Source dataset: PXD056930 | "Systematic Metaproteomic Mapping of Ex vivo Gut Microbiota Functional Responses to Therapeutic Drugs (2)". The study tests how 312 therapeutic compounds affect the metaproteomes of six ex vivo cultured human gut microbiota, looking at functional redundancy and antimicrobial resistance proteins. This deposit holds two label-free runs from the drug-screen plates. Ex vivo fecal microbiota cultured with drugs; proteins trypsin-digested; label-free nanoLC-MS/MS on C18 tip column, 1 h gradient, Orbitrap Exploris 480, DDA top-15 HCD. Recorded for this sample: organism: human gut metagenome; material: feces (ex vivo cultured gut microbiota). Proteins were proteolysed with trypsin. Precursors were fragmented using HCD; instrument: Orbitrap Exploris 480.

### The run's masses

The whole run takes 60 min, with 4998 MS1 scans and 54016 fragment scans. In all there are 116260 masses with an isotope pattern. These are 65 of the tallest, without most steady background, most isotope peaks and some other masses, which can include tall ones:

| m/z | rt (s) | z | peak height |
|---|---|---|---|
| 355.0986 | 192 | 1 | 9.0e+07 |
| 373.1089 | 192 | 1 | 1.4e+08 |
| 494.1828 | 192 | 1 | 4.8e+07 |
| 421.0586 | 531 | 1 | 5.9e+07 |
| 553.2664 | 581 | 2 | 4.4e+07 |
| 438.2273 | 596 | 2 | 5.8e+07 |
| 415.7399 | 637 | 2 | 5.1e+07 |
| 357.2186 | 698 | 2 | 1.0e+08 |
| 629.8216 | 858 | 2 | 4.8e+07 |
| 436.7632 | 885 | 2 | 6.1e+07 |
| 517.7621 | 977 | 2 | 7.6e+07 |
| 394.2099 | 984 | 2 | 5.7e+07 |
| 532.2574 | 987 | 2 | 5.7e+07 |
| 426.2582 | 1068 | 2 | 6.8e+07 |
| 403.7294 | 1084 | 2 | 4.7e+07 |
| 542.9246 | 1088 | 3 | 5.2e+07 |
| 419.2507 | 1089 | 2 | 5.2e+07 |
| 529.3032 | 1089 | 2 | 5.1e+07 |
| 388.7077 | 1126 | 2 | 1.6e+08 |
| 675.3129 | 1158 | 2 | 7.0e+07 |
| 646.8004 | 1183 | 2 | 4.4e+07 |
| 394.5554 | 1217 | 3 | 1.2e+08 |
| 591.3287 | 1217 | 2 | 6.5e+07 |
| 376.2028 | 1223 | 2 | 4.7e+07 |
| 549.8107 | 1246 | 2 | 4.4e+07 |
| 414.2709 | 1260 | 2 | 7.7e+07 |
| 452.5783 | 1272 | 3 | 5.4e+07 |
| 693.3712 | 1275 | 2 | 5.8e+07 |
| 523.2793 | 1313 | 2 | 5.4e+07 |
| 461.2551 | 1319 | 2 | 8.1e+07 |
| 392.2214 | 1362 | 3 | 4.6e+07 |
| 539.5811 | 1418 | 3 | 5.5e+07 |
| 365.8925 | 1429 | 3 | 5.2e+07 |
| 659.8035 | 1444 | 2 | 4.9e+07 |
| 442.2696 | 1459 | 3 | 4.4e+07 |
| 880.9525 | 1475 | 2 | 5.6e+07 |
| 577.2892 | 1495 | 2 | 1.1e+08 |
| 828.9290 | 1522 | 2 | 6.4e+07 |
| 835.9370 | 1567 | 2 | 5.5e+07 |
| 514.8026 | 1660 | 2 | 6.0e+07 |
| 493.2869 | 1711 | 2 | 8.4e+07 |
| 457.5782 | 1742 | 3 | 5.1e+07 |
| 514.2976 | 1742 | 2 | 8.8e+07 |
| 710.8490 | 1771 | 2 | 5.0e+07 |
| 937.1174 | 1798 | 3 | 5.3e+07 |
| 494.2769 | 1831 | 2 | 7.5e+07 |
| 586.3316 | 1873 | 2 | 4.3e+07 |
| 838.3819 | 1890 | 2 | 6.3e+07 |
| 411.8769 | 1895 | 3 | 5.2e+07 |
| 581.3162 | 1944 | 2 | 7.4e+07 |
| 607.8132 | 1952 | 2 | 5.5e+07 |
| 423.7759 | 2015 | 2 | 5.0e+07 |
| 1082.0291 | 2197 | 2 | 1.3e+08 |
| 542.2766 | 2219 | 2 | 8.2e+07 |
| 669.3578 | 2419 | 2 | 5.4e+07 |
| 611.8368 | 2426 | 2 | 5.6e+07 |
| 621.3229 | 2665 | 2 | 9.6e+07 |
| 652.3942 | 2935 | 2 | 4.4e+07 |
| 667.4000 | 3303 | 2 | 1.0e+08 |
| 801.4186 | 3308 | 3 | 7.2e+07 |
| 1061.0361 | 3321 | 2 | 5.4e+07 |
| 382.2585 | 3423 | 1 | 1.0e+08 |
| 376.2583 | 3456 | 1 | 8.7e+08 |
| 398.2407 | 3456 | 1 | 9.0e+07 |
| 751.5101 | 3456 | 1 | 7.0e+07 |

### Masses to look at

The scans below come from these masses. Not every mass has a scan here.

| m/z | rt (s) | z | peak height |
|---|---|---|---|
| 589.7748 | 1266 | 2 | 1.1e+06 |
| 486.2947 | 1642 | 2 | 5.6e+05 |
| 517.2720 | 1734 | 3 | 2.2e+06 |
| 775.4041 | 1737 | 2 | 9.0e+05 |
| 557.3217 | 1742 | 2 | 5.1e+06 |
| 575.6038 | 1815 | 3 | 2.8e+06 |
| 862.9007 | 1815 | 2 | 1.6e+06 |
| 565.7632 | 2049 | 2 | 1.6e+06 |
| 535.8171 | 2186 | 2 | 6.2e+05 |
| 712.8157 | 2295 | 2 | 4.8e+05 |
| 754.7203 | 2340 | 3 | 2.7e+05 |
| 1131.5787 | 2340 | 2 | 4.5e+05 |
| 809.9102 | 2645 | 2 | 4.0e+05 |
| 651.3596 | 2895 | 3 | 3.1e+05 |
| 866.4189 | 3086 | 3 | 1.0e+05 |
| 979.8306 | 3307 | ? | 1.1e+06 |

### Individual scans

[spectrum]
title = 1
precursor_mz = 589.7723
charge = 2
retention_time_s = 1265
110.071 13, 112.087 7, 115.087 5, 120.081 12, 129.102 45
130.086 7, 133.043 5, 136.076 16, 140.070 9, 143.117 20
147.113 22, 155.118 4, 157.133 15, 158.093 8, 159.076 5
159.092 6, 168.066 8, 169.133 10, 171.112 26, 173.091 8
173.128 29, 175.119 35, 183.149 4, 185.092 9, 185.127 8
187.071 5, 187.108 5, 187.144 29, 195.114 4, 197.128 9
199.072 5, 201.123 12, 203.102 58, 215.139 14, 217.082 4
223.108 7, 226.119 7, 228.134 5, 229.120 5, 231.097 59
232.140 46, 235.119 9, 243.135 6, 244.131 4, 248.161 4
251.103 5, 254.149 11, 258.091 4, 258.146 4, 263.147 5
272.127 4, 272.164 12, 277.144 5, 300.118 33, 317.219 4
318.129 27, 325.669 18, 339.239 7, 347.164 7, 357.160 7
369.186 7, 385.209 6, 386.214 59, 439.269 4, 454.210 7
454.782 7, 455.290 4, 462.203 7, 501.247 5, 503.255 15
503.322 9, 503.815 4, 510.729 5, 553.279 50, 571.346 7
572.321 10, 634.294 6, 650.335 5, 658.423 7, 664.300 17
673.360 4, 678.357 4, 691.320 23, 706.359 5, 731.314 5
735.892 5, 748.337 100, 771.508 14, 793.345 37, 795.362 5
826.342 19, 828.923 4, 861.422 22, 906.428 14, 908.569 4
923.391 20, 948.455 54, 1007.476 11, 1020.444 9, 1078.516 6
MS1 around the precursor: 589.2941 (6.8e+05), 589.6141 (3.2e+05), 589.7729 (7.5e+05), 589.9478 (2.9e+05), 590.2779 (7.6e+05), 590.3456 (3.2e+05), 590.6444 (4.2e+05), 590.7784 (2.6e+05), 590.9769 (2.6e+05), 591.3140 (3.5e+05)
Leading candidate: TESIGGMGVDGR
Confidence in the match: highly likely, 90%
Annotation: 748.337 y8, 231.097 b2, 203.102 a2, 948.455 y10, 232.140 y2, 175.119 y1, 300.118 b3-H2O, 318.129 b3, 691.320 y7, 861.422 y9, 503.255 y5, 158.093 y1-NH3, 112.087 imm. R-NH3, 347.164 y3, 634.294 y6, 228.134 int IGG, 731.314 y8-NH3, 258.146 int SIG

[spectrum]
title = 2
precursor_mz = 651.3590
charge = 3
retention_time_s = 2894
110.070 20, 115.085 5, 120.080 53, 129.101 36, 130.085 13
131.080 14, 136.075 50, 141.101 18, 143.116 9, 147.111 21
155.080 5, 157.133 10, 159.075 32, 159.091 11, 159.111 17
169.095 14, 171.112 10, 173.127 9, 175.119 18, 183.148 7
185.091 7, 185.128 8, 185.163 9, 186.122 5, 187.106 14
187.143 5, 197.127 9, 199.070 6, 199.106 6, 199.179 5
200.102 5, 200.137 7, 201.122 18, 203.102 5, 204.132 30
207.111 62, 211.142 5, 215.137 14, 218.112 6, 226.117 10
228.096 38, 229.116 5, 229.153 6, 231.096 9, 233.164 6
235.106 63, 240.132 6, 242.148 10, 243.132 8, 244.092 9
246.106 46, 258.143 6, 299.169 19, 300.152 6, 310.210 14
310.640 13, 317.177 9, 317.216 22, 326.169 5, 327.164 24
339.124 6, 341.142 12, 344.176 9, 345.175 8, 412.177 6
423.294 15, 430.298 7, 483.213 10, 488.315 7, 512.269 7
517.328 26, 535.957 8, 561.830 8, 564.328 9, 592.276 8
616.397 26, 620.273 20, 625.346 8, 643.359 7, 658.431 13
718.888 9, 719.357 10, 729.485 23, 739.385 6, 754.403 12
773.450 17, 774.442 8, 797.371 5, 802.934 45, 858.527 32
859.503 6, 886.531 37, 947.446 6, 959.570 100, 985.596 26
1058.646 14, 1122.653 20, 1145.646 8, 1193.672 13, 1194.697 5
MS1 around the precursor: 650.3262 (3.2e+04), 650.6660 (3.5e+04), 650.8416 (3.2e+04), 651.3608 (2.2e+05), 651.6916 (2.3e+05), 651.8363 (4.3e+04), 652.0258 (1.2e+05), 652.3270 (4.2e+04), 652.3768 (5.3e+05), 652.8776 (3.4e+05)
Leading candidate: AYIPAGDAAHVLDAVTVLR
Confidence in the match: almost certain, 99%
Annotation: 235.106 b2, 207.111 a2, 136.075 imm. Y, 802.934 y16(2+), 886.531 y8, 985.596 y9, 1122.653 y10, 110.070 imm. H, 175.119 y1, 773.450 y7, 754.403 y15(2+), 341.142 int PAGD, 483.213 int PAGDAA, 226.117 int PAG, 244.092 int AGD, 718.888 y14(2+), 561.830 y10(2+), 488.315 y4, 412.177 int PAGDA, 300.152 int LDA

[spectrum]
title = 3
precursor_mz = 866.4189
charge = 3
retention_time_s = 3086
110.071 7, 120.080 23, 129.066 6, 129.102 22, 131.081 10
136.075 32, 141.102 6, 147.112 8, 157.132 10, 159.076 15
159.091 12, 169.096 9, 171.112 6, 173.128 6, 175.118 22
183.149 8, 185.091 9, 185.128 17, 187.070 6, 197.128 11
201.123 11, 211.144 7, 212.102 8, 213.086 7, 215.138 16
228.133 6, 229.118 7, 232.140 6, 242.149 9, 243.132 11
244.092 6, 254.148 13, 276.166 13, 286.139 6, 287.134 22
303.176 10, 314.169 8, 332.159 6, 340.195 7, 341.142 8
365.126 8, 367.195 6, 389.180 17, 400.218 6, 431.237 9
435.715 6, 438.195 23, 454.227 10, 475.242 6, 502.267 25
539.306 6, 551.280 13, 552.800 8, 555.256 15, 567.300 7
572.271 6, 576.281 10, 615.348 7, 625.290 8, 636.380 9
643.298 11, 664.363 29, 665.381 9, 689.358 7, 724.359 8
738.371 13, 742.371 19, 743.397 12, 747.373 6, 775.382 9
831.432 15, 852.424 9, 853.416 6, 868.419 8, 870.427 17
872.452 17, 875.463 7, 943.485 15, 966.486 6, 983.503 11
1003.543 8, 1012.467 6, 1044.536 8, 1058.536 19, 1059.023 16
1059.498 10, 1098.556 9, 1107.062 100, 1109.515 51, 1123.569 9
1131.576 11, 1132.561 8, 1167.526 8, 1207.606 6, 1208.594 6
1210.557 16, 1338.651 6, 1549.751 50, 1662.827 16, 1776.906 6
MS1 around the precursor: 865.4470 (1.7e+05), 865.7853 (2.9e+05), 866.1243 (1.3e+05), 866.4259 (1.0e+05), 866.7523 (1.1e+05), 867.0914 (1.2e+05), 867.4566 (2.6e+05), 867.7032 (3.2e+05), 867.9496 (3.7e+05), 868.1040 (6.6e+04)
Leading candidate: ELAAFSQFGSELDASTAEQLAQGAR
Confidence in the match: almost certain, 98%
Annotation: 502.267 y5, 120.080 imm. F, 175.118 y1, 872.452 y8, 215.138 a2, 943.485 y9, 743.397 y7, 243.132 b2, 1131.576 y11, 303.176 y3, 431.237 y4, 852.424 y17(2+), 1044.536 y10, 1167.526 b11, 314.169 b3, 615.348 y6, 747.373 b7, 367.195 b4-H2O

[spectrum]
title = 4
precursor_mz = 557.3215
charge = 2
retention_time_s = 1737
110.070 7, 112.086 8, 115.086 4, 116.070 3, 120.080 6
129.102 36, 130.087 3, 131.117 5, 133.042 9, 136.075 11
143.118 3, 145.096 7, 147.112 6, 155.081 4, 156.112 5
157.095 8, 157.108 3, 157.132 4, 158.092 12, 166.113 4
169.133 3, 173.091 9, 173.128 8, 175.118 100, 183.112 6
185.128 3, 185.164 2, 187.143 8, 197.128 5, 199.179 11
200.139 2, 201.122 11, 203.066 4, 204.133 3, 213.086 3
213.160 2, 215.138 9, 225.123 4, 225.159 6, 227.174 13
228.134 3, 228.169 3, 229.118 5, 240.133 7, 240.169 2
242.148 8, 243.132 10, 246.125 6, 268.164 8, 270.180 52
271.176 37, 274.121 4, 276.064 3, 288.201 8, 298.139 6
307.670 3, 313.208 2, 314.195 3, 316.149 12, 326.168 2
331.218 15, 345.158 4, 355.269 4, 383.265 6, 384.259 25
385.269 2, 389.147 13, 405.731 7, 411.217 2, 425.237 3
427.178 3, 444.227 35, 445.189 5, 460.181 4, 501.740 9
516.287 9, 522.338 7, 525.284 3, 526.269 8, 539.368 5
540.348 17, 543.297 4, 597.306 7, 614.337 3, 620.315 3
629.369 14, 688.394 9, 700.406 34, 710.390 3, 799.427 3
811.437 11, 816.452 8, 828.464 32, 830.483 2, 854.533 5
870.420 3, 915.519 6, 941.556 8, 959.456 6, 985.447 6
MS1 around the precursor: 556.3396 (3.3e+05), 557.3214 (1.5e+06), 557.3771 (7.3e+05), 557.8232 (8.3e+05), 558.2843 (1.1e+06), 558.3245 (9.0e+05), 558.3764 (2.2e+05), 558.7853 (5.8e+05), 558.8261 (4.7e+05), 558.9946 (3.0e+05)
Leading candidate: ATIQALNNLR
Confidence in the match: almost certain, 99%
Annotation: 175.118 y1, 271.176 y2-NH3, 700.406 y6, 828.464 y7, 629.369 y5, 158.092 y1-NH3, 811.437 y7-NH3, 516.287 y4, 173.091 b2, 288.201 y2, 941.556 y8, 268.164 b3-H2O, 112.086 imm. R-NH3, 145.096 a2, 155.081 b2-H2O, 157.108 y1-H2O

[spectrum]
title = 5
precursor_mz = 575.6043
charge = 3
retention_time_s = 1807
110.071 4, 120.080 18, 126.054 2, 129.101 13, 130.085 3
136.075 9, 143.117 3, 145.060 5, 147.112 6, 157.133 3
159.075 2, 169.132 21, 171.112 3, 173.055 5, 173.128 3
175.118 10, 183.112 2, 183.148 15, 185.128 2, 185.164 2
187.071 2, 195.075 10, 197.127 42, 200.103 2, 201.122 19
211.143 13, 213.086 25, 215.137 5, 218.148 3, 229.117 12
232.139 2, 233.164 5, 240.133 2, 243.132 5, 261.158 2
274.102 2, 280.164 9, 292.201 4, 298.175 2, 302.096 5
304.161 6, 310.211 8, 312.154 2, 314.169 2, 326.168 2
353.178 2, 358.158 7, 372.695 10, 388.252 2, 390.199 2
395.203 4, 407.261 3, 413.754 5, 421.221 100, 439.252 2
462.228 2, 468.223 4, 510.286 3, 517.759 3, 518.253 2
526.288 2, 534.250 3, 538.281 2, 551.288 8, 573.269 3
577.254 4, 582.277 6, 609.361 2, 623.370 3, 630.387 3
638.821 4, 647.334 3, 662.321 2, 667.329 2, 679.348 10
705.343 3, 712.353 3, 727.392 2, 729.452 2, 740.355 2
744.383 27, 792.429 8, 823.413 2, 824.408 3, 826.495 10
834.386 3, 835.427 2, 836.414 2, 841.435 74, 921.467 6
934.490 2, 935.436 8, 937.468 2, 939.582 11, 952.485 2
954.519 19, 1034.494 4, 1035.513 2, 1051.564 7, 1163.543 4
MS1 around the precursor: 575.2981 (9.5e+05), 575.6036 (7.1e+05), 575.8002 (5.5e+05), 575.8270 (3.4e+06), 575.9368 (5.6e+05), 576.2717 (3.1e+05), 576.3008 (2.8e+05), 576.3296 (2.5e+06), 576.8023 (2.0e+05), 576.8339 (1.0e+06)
Leading candidate: N(deam)GEFIEVTEKDTEGR
Confidence in the match: highly likely, 90%
Annotation: 120.080 imm. F, 175.118 y1, 935.436 y8, 582.277 y10(2+), 173.055 b2, 302.096 b3, 145.060 a2, 577.254 y5, 1163.543 y10, 638.821 y11(2+), 468.223 y8(2+), 712.353 y12(2+), 517.759 y9(2+), 834.386 y7, 705.343 y6, 573.269 y10-H2O(2+), 462.228 y4, 232.139 y2, 353.178 y6(2+), 518.253 y13(3+), 274.102 a3

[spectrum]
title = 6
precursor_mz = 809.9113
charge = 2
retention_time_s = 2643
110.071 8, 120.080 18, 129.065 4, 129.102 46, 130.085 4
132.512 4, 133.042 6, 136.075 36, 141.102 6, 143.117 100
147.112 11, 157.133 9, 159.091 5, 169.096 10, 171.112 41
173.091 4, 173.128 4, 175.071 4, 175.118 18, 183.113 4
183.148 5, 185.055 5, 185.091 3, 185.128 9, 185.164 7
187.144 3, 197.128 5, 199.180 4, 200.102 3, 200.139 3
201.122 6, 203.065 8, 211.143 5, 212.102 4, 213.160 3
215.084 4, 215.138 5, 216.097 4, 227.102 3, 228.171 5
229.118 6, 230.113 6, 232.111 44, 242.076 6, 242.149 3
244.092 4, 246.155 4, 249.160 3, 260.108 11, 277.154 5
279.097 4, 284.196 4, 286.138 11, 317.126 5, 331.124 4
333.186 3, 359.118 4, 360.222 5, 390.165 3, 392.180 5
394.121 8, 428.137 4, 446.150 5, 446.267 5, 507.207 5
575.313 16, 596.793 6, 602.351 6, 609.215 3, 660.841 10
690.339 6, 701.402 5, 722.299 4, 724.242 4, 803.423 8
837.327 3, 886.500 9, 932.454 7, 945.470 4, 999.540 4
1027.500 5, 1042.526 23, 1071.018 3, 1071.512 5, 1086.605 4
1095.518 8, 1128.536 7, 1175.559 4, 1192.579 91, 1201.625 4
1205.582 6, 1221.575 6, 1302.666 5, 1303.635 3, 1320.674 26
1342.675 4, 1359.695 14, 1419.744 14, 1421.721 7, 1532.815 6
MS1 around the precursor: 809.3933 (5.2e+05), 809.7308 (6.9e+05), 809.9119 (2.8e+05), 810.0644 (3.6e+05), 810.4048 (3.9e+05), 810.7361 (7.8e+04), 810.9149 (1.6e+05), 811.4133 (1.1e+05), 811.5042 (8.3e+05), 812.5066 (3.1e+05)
Leading candidate: C(cam)VGTDSINAVLEAAAK
Confidence in the match: highly likely, 85%
Lower-ranked matches: something else, less likely, 15%
Annotation: 129.102 y1-H2O, 232.111 a2, 1359.695 y14, 147.112 y1, 260.108 b2, 886.500 y9, 133.042 a1, 602.351 y6, 201.122 y2-NH3, 701.402 y7, 360.222 y4, 317.126 b3, 1302.666 y13, 1086.605 y11, 1201.625 y12, 1342.675 y14-NH3, 130.085 y1-NH3, 200.139 y2-H2O

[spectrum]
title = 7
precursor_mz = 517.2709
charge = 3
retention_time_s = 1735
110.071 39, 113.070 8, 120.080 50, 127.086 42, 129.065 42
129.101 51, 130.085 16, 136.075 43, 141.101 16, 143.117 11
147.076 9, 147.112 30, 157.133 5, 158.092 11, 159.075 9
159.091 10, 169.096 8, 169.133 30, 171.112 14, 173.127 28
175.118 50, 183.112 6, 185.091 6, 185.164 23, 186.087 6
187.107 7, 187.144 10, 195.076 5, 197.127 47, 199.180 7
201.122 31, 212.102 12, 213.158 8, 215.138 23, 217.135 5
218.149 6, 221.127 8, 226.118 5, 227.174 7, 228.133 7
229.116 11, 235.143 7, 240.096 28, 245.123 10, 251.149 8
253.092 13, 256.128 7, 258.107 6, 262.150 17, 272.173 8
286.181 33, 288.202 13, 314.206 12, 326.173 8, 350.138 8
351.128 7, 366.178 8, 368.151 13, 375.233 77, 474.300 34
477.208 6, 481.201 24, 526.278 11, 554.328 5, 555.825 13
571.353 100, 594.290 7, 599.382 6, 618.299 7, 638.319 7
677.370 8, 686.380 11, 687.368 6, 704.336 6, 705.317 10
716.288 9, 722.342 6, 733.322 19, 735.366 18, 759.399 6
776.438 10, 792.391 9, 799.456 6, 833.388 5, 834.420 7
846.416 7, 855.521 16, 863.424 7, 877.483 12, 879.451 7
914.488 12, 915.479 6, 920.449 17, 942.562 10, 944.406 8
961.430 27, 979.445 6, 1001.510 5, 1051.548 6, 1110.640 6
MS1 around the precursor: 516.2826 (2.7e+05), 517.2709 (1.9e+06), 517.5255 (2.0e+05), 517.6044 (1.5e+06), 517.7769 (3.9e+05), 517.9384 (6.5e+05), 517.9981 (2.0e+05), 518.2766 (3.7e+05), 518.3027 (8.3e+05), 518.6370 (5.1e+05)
Leading candidate: EQQLHDLDPVLSR
Confidence in the match: almost certain, 99%
Annotation: 571.353 y5, 375.233 y3, 175.118 y1, 110.071 imm. H, 474.300 y4, 286.181 y5(2+), 240.096 b2-H2O, 961.430 b8-H2O, 481.201 int HDLD, 733.322 b6-H2O, 262.150 y2, 368.151 b3-H2O, 914.488 y8, 526.278 y9(2+), 158.092 y1-NH3, 686.380 y6, 245.123 y2-NH3, 366.178 int LHD, 618.299 b5-H2O, 1051.548 y9, 979.445 b8, 799.456 y7, 258.107 b2, 554.328 y5-NH3

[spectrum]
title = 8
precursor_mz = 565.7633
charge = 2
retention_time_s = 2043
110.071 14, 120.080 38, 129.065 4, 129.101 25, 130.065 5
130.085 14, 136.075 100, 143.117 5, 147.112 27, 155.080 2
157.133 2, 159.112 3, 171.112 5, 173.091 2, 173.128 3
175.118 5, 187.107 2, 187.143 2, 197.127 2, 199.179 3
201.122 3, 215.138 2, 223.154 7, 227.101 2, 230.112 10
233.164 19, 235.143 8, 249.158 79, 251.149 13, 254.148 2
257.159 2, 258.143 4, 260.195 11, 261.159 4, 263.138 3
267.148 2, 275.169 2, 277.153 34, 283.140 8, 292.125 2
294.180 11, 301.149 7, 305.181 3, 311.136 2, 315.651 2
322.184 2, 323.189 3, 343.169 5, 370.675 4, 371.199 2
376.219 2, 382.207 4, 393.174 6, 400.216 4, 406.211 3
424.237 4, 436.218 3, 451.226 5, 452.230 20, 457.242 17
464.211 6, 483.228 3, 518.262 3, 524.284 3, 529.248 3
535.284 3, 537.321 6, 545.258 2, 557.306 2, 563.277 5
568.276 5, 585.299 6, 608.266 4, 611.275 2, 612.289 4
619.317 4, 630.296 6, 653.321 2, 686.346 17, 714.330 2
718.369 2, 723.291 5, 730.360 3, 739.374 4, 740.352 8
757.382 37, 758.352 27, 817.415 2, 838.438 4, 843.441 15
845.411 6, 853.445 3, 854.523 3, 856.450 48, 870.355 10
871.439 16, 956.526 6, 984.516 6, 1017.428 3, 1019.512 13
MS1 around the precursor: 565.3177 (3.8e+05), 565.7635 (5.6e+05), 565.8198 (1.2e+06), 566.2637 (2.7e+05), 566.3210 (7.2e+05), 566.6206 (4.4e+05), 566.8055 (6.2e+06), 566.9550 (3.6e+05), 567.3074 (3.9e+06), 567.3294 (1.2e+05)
Leading candidate: LFFDSDMQK
Confidence in the match: highly likely, 90%
Annotation: 120.080 imm. F, 147.112 y1, 129.101 y1-H2O, 233.164 a2, 130.085 y1-NH3, 870.355 y7, 723.291 y6, 608.266 y5, 261.159 b2, 258.143 y2-NH3, 1017.428 y8, 406.211 y3, 275.169 y2, 257.159 y2-H2O

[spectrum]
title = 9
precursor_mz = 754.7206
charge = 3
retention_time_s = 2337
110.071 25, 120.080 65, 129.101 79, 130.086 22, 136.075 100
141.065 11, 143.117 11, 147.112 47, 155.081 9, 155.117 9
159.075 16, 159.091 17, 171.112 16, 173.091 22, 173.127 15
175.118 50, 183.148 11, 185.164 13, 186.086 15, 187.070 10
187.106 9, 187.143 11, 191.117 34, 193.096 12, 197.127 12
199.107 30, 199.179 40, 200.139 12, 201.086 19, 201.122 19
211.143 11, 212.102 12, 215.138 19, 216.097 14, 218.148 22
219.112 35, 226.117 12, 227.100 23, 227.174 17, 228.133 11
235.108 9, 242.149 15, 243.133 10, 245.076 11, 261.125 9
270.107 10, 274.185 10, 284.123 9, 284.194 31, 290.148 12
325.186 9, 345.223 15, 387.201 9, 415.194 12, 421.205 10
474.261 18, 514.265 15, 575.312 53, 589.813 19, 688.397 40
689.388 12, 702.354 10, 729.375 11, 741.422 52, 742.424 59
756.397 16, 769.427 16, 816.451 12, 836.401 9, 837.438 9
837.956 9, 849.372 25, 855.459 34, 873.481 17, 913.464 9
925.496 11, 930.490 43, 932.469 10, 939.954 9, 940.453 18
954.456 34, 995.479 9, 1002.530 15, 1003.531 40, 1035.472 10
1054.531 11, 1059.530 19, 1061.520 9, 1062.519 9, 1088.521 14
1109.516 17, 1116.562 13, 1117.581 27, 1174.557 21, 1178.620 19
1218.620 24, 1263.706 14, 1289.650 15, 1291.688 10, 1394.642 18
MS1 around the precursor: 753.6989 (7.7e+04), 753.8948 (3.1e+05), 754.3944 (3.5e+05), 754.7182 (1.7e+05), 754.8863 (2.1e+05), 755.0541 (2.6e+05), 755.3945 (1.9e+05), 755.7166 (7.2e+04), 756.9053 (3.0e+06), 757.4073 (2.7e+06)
Leading candidate: LIGAPPGYVGYDEGGQLTEAVR
Confidence in the match: almost certain, 99%
Annotation: 136.075 imm. Y, 575.312 y5, 741.422 a8, 175.118 y1, 930.490 y9, 688.397 y6, 199.179 a2, 954.456 y18(2+), 855.459 y8-H2O, 284.194 b3, 1174.557 y11, 1059.530 y10, 1394.642 y13, 474.261 y4, 227.174 b2, 873.481 y8, 769.427 b8, 514.265 int PPGYV, 345.223 y3, 242.149 int IGA, 415.194 int PPGY, 226.117 int GAP, 816.451 y7, 925.496 b10, 274.185 y2, 913.464 y9-NH3

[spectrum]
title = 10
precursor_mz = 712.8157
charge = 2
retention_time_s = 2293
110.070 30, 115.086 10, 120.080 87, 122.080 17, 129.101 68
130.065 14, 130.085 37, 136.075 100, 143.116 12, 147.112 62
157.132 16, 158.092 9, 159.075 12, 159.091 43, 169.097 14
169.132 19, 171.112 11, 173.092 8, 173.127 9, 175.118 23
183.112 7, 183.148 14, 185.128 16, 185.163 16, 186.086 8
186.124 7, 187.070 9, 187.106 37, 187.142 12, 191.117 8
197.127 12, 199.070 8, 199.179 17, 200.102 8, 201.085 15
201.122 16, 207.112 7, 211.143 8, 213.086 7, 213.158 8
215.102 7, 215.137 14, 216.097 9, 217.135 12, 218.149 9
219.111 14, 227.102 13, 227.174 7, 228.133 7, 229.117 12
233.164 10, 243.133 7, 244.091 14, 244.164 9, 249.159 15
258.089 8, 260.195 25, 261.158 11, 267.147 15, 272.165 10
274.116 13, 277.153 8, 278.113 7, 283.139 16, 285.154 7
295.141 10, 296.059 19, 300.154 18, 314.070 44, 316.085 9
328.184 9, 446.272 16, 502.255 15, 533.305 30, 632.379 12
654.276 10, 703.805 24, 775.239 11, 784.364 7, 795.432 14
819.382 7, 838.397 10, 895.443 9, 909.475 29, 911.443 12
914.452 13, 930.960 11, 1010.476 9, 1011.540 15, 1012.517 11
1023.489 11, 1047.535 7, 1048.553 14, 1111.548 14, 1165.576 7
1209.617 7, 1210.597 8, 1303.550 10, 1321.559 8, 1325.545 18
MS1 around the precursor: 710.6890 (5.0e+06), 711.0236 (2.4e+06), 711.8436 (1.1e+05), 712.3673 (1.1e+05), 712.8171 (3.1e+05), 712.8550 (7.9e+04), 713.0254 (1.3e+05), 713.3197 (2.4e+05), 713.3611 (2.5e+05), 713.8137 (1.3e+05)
Leading candidate: unassigned

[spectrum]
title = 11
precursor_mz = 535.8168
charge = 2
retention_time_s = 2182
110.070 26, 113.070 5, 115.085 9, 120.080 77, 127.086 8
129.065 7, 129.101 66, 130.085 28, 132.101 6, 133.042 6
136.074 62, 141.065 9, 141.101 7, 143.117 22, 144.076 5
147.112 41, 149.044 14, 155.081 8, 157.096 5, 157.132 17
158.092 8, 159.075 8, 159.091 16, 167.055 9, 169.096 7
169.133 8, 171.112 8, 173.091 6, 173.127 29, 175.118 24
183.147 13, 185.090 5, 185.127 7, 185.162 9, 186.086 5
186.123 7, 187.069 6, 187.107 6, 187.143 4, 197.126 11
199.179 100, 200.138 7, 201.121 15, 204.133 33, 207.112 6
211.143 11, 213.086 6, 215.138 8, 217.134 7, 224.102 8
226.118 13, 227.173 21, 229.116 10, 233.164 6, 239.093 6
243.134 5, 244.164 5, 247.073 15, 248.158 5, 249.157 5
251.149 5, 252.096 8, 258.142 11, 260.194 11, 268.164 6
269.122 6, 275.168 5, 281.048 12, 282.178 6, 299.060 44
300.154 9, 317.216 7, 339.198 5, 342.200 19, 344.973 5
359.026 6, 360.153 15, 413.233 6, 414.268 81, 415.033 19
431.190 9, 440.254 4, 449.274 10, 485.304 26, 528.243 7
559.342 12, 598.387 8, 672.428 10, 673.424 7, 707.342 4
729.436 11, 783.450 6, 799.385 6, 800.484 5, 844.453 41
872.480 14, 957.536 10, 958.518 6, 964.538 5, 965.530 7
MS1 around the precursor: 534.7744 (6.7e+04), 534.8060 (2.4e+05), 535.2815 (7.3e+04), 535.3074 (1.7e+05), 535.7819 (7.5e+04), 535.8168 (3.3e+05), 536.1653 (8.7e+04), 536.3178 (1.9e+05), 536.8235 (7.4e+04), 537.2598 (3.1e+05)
Leading candidate: IIDMIAPIGK
Confidence in the match: almost certain, 99%
Annotation: 199.179 a2, 414.268 y4, 129.101 y1-H2O, 844.453 y8, 147.112 y1, 204.133 y2, 130.085 y1-NH3, 485.304 y5, 227.173 b2, 342.200 b3, 360.153 int IDM, 957.536 y9, 431.190 int DMIA, 598.387 y6, 317.216 y3, 186.123 y2-H2O, 187.107 y2-NH3, 282.178 int IAP, 268.164 int PIG, 339.198 int APIG

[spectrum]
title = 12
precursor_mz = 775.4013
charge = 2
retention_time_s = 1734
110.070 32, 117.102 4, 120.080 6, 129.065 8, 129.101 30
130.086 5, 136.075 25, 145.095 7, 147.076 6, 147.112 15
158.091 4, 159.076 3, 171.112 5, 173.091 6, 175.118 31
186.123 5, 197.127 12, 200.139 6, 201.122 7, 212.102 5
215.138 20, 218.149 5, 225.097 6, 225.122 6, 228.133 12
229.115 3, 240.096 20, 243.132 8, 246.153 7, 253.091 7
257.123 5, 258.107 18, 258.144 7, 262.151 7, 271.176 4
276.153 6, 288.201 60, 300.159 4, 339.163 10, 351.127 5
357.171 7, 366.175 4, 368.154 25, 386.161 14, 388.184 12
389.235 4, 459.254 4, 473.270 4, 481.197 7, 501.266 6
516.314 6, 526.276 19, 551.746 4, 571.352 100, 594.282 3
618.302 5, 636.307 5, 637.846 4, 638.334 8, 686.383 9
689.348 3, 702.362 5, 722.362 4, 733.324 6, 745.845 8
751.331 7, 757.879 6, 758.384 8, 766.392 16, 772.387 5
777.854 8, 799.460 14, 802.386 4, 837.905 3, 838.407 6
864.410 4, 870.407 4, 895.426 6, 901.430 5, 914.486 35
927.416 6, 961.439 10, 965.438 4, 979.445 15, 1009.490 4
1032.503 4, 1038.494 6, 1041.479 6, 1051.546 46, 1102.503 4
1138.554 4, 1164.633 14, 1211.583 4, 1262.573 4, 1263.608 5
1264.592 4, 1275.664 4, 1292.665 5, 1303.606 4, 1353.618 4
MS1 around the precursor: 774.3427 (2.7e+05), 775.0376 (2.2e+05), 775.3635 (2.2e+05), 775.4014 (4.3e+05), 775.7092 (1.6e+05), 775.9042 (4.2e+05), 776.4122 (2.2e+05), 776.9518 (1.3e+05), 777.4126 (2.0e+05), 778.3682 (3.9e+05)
Same neutral mass as scan 7, at another charge and at about the same time. Recurring here: scan 7's y1, y2, y5, y6, y7, y8, y9 and y9(2+).
Leading candidate: EQQLHDLDPVLSR
Confidence in the match: almost certain, 99%
Annotation: 571.352 y5, 1051.546 y9, 914.486 y8, 110.070 imm. H, 175.118 y1, 368.154 b3-H2O, 240.096 b2-H2O, 526.276 y9(2+), 258.107 b2, 766.392 precursor-H2O(2+), 979.445 b8, 1164.633 y10, 386.161 b3, 799.460 y7, 197.127 int PV, 961.439 b8-H2O, 686.383 y6, 638.334 y11-NH3(2+), 253.091 int HD, 201.122 int LS, 262.151 y2, 751.331 b6, 733.324 b6-H2O, 225.097 int HD-CO, 257.123 int QQ, 702.362 y12-NH3(2+), 618.302 b5-H2O, 636.307 b5, 637.846 y11-H2O(2+), 1275.664 y11-NH3, 864.410 b7, 366.175 int LHD, 158.091 y1-NH3, 229.115 int DL

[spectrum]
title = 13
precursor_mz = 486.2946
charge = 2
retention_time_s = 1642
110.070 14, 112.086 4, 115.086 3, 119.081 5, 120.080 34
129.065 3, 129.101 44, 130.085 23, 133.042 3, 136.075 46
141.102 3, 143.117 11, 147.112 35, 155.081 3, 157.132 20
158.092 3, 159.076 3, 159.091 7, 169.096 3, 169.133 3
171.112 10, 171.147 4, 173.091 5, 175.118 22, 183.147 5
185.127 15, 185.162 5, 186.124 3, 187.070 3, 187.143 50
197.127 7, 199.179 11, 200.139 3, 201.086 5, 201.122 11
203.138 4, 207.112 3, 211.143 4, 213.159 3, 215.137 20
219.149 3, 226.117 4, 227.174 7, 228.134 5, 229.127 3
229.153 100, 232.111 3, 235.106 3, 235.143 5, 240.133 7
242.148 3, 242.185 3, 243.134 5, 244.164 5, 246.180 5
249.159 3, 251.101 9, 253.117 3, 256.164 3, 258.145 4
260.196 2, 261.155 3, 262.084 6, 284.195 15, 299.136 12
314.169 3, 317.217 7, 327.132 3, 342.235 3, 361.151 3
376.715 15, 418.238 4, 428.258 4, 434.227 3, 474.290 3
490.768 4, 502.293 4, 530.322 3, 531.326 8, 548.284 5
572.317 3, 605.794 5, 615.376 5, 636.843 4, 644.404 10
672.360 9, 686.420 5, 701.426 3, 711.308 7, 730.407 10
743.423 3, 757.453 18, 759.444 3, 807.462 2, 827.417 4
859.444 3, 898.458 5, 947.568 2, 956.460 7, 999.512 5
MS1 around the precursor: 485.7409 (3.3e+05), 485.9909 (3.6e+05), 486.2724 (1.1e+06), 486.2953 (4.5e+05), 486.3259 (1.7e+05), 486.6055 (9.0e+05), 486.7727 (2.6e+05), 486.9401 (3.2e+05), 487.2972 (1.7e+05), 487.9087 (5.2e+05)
Leading candidate: TLAALNAGLK
Confidence in the match: highly likely, 90%
Annotation: 187.143 a2, 129.101 y1-H2O, 147.112 y1, 130.085 y1-NH3, 215.137 b2, 757.453 y8, 317.217 y3, 197.127 b2-H2O, 243.134 y5-NH3(2+), 615.376 y6, 686.420 y7, 502.293 y5, 242.148 int AGL, 242.185 y2-H2O, 256.164 int LAA, 807.462 b9-H2O, 260.196 y2

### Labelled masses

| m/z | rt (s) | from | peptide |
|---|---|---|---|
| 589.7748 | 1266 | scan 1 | TESIGGMGVDGR |
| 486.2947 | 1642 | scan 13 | TLAALNAGLK |
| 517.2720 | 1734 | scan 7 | EQQLHDLDPVLSR |
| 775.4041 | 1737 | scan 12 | EQQLHDLDPVLSR |
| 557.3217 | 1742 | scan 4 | ATIQALNNLR |
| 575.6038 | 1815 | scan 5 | N(deam)GEFIEVTEKDTEGR |
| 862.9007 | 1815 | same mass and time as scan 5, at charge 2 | N(deam)GEFIEVTEKDTEGR |
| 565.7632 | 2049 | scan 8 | LFFDSDMQK |
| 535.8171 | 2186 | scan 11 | IIDMIAPIGK |
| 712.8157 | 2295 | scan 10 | no label |
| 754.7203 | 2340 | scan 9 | LIGAPPGYVGYDEGGQLTEAVR |
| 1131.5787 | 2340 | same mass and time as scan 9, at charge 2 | LIGAPPGYVGYDEGGQLTEAVR |
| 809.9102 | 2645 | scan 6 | C(cam)VGTDSINAVLEAAAK |
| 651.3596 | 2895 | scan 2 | AYIPAGDAAHVLDAVTVLR |
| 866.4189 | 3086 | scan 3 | ELAAFSQFGSELDASTAEQLAQGAR |
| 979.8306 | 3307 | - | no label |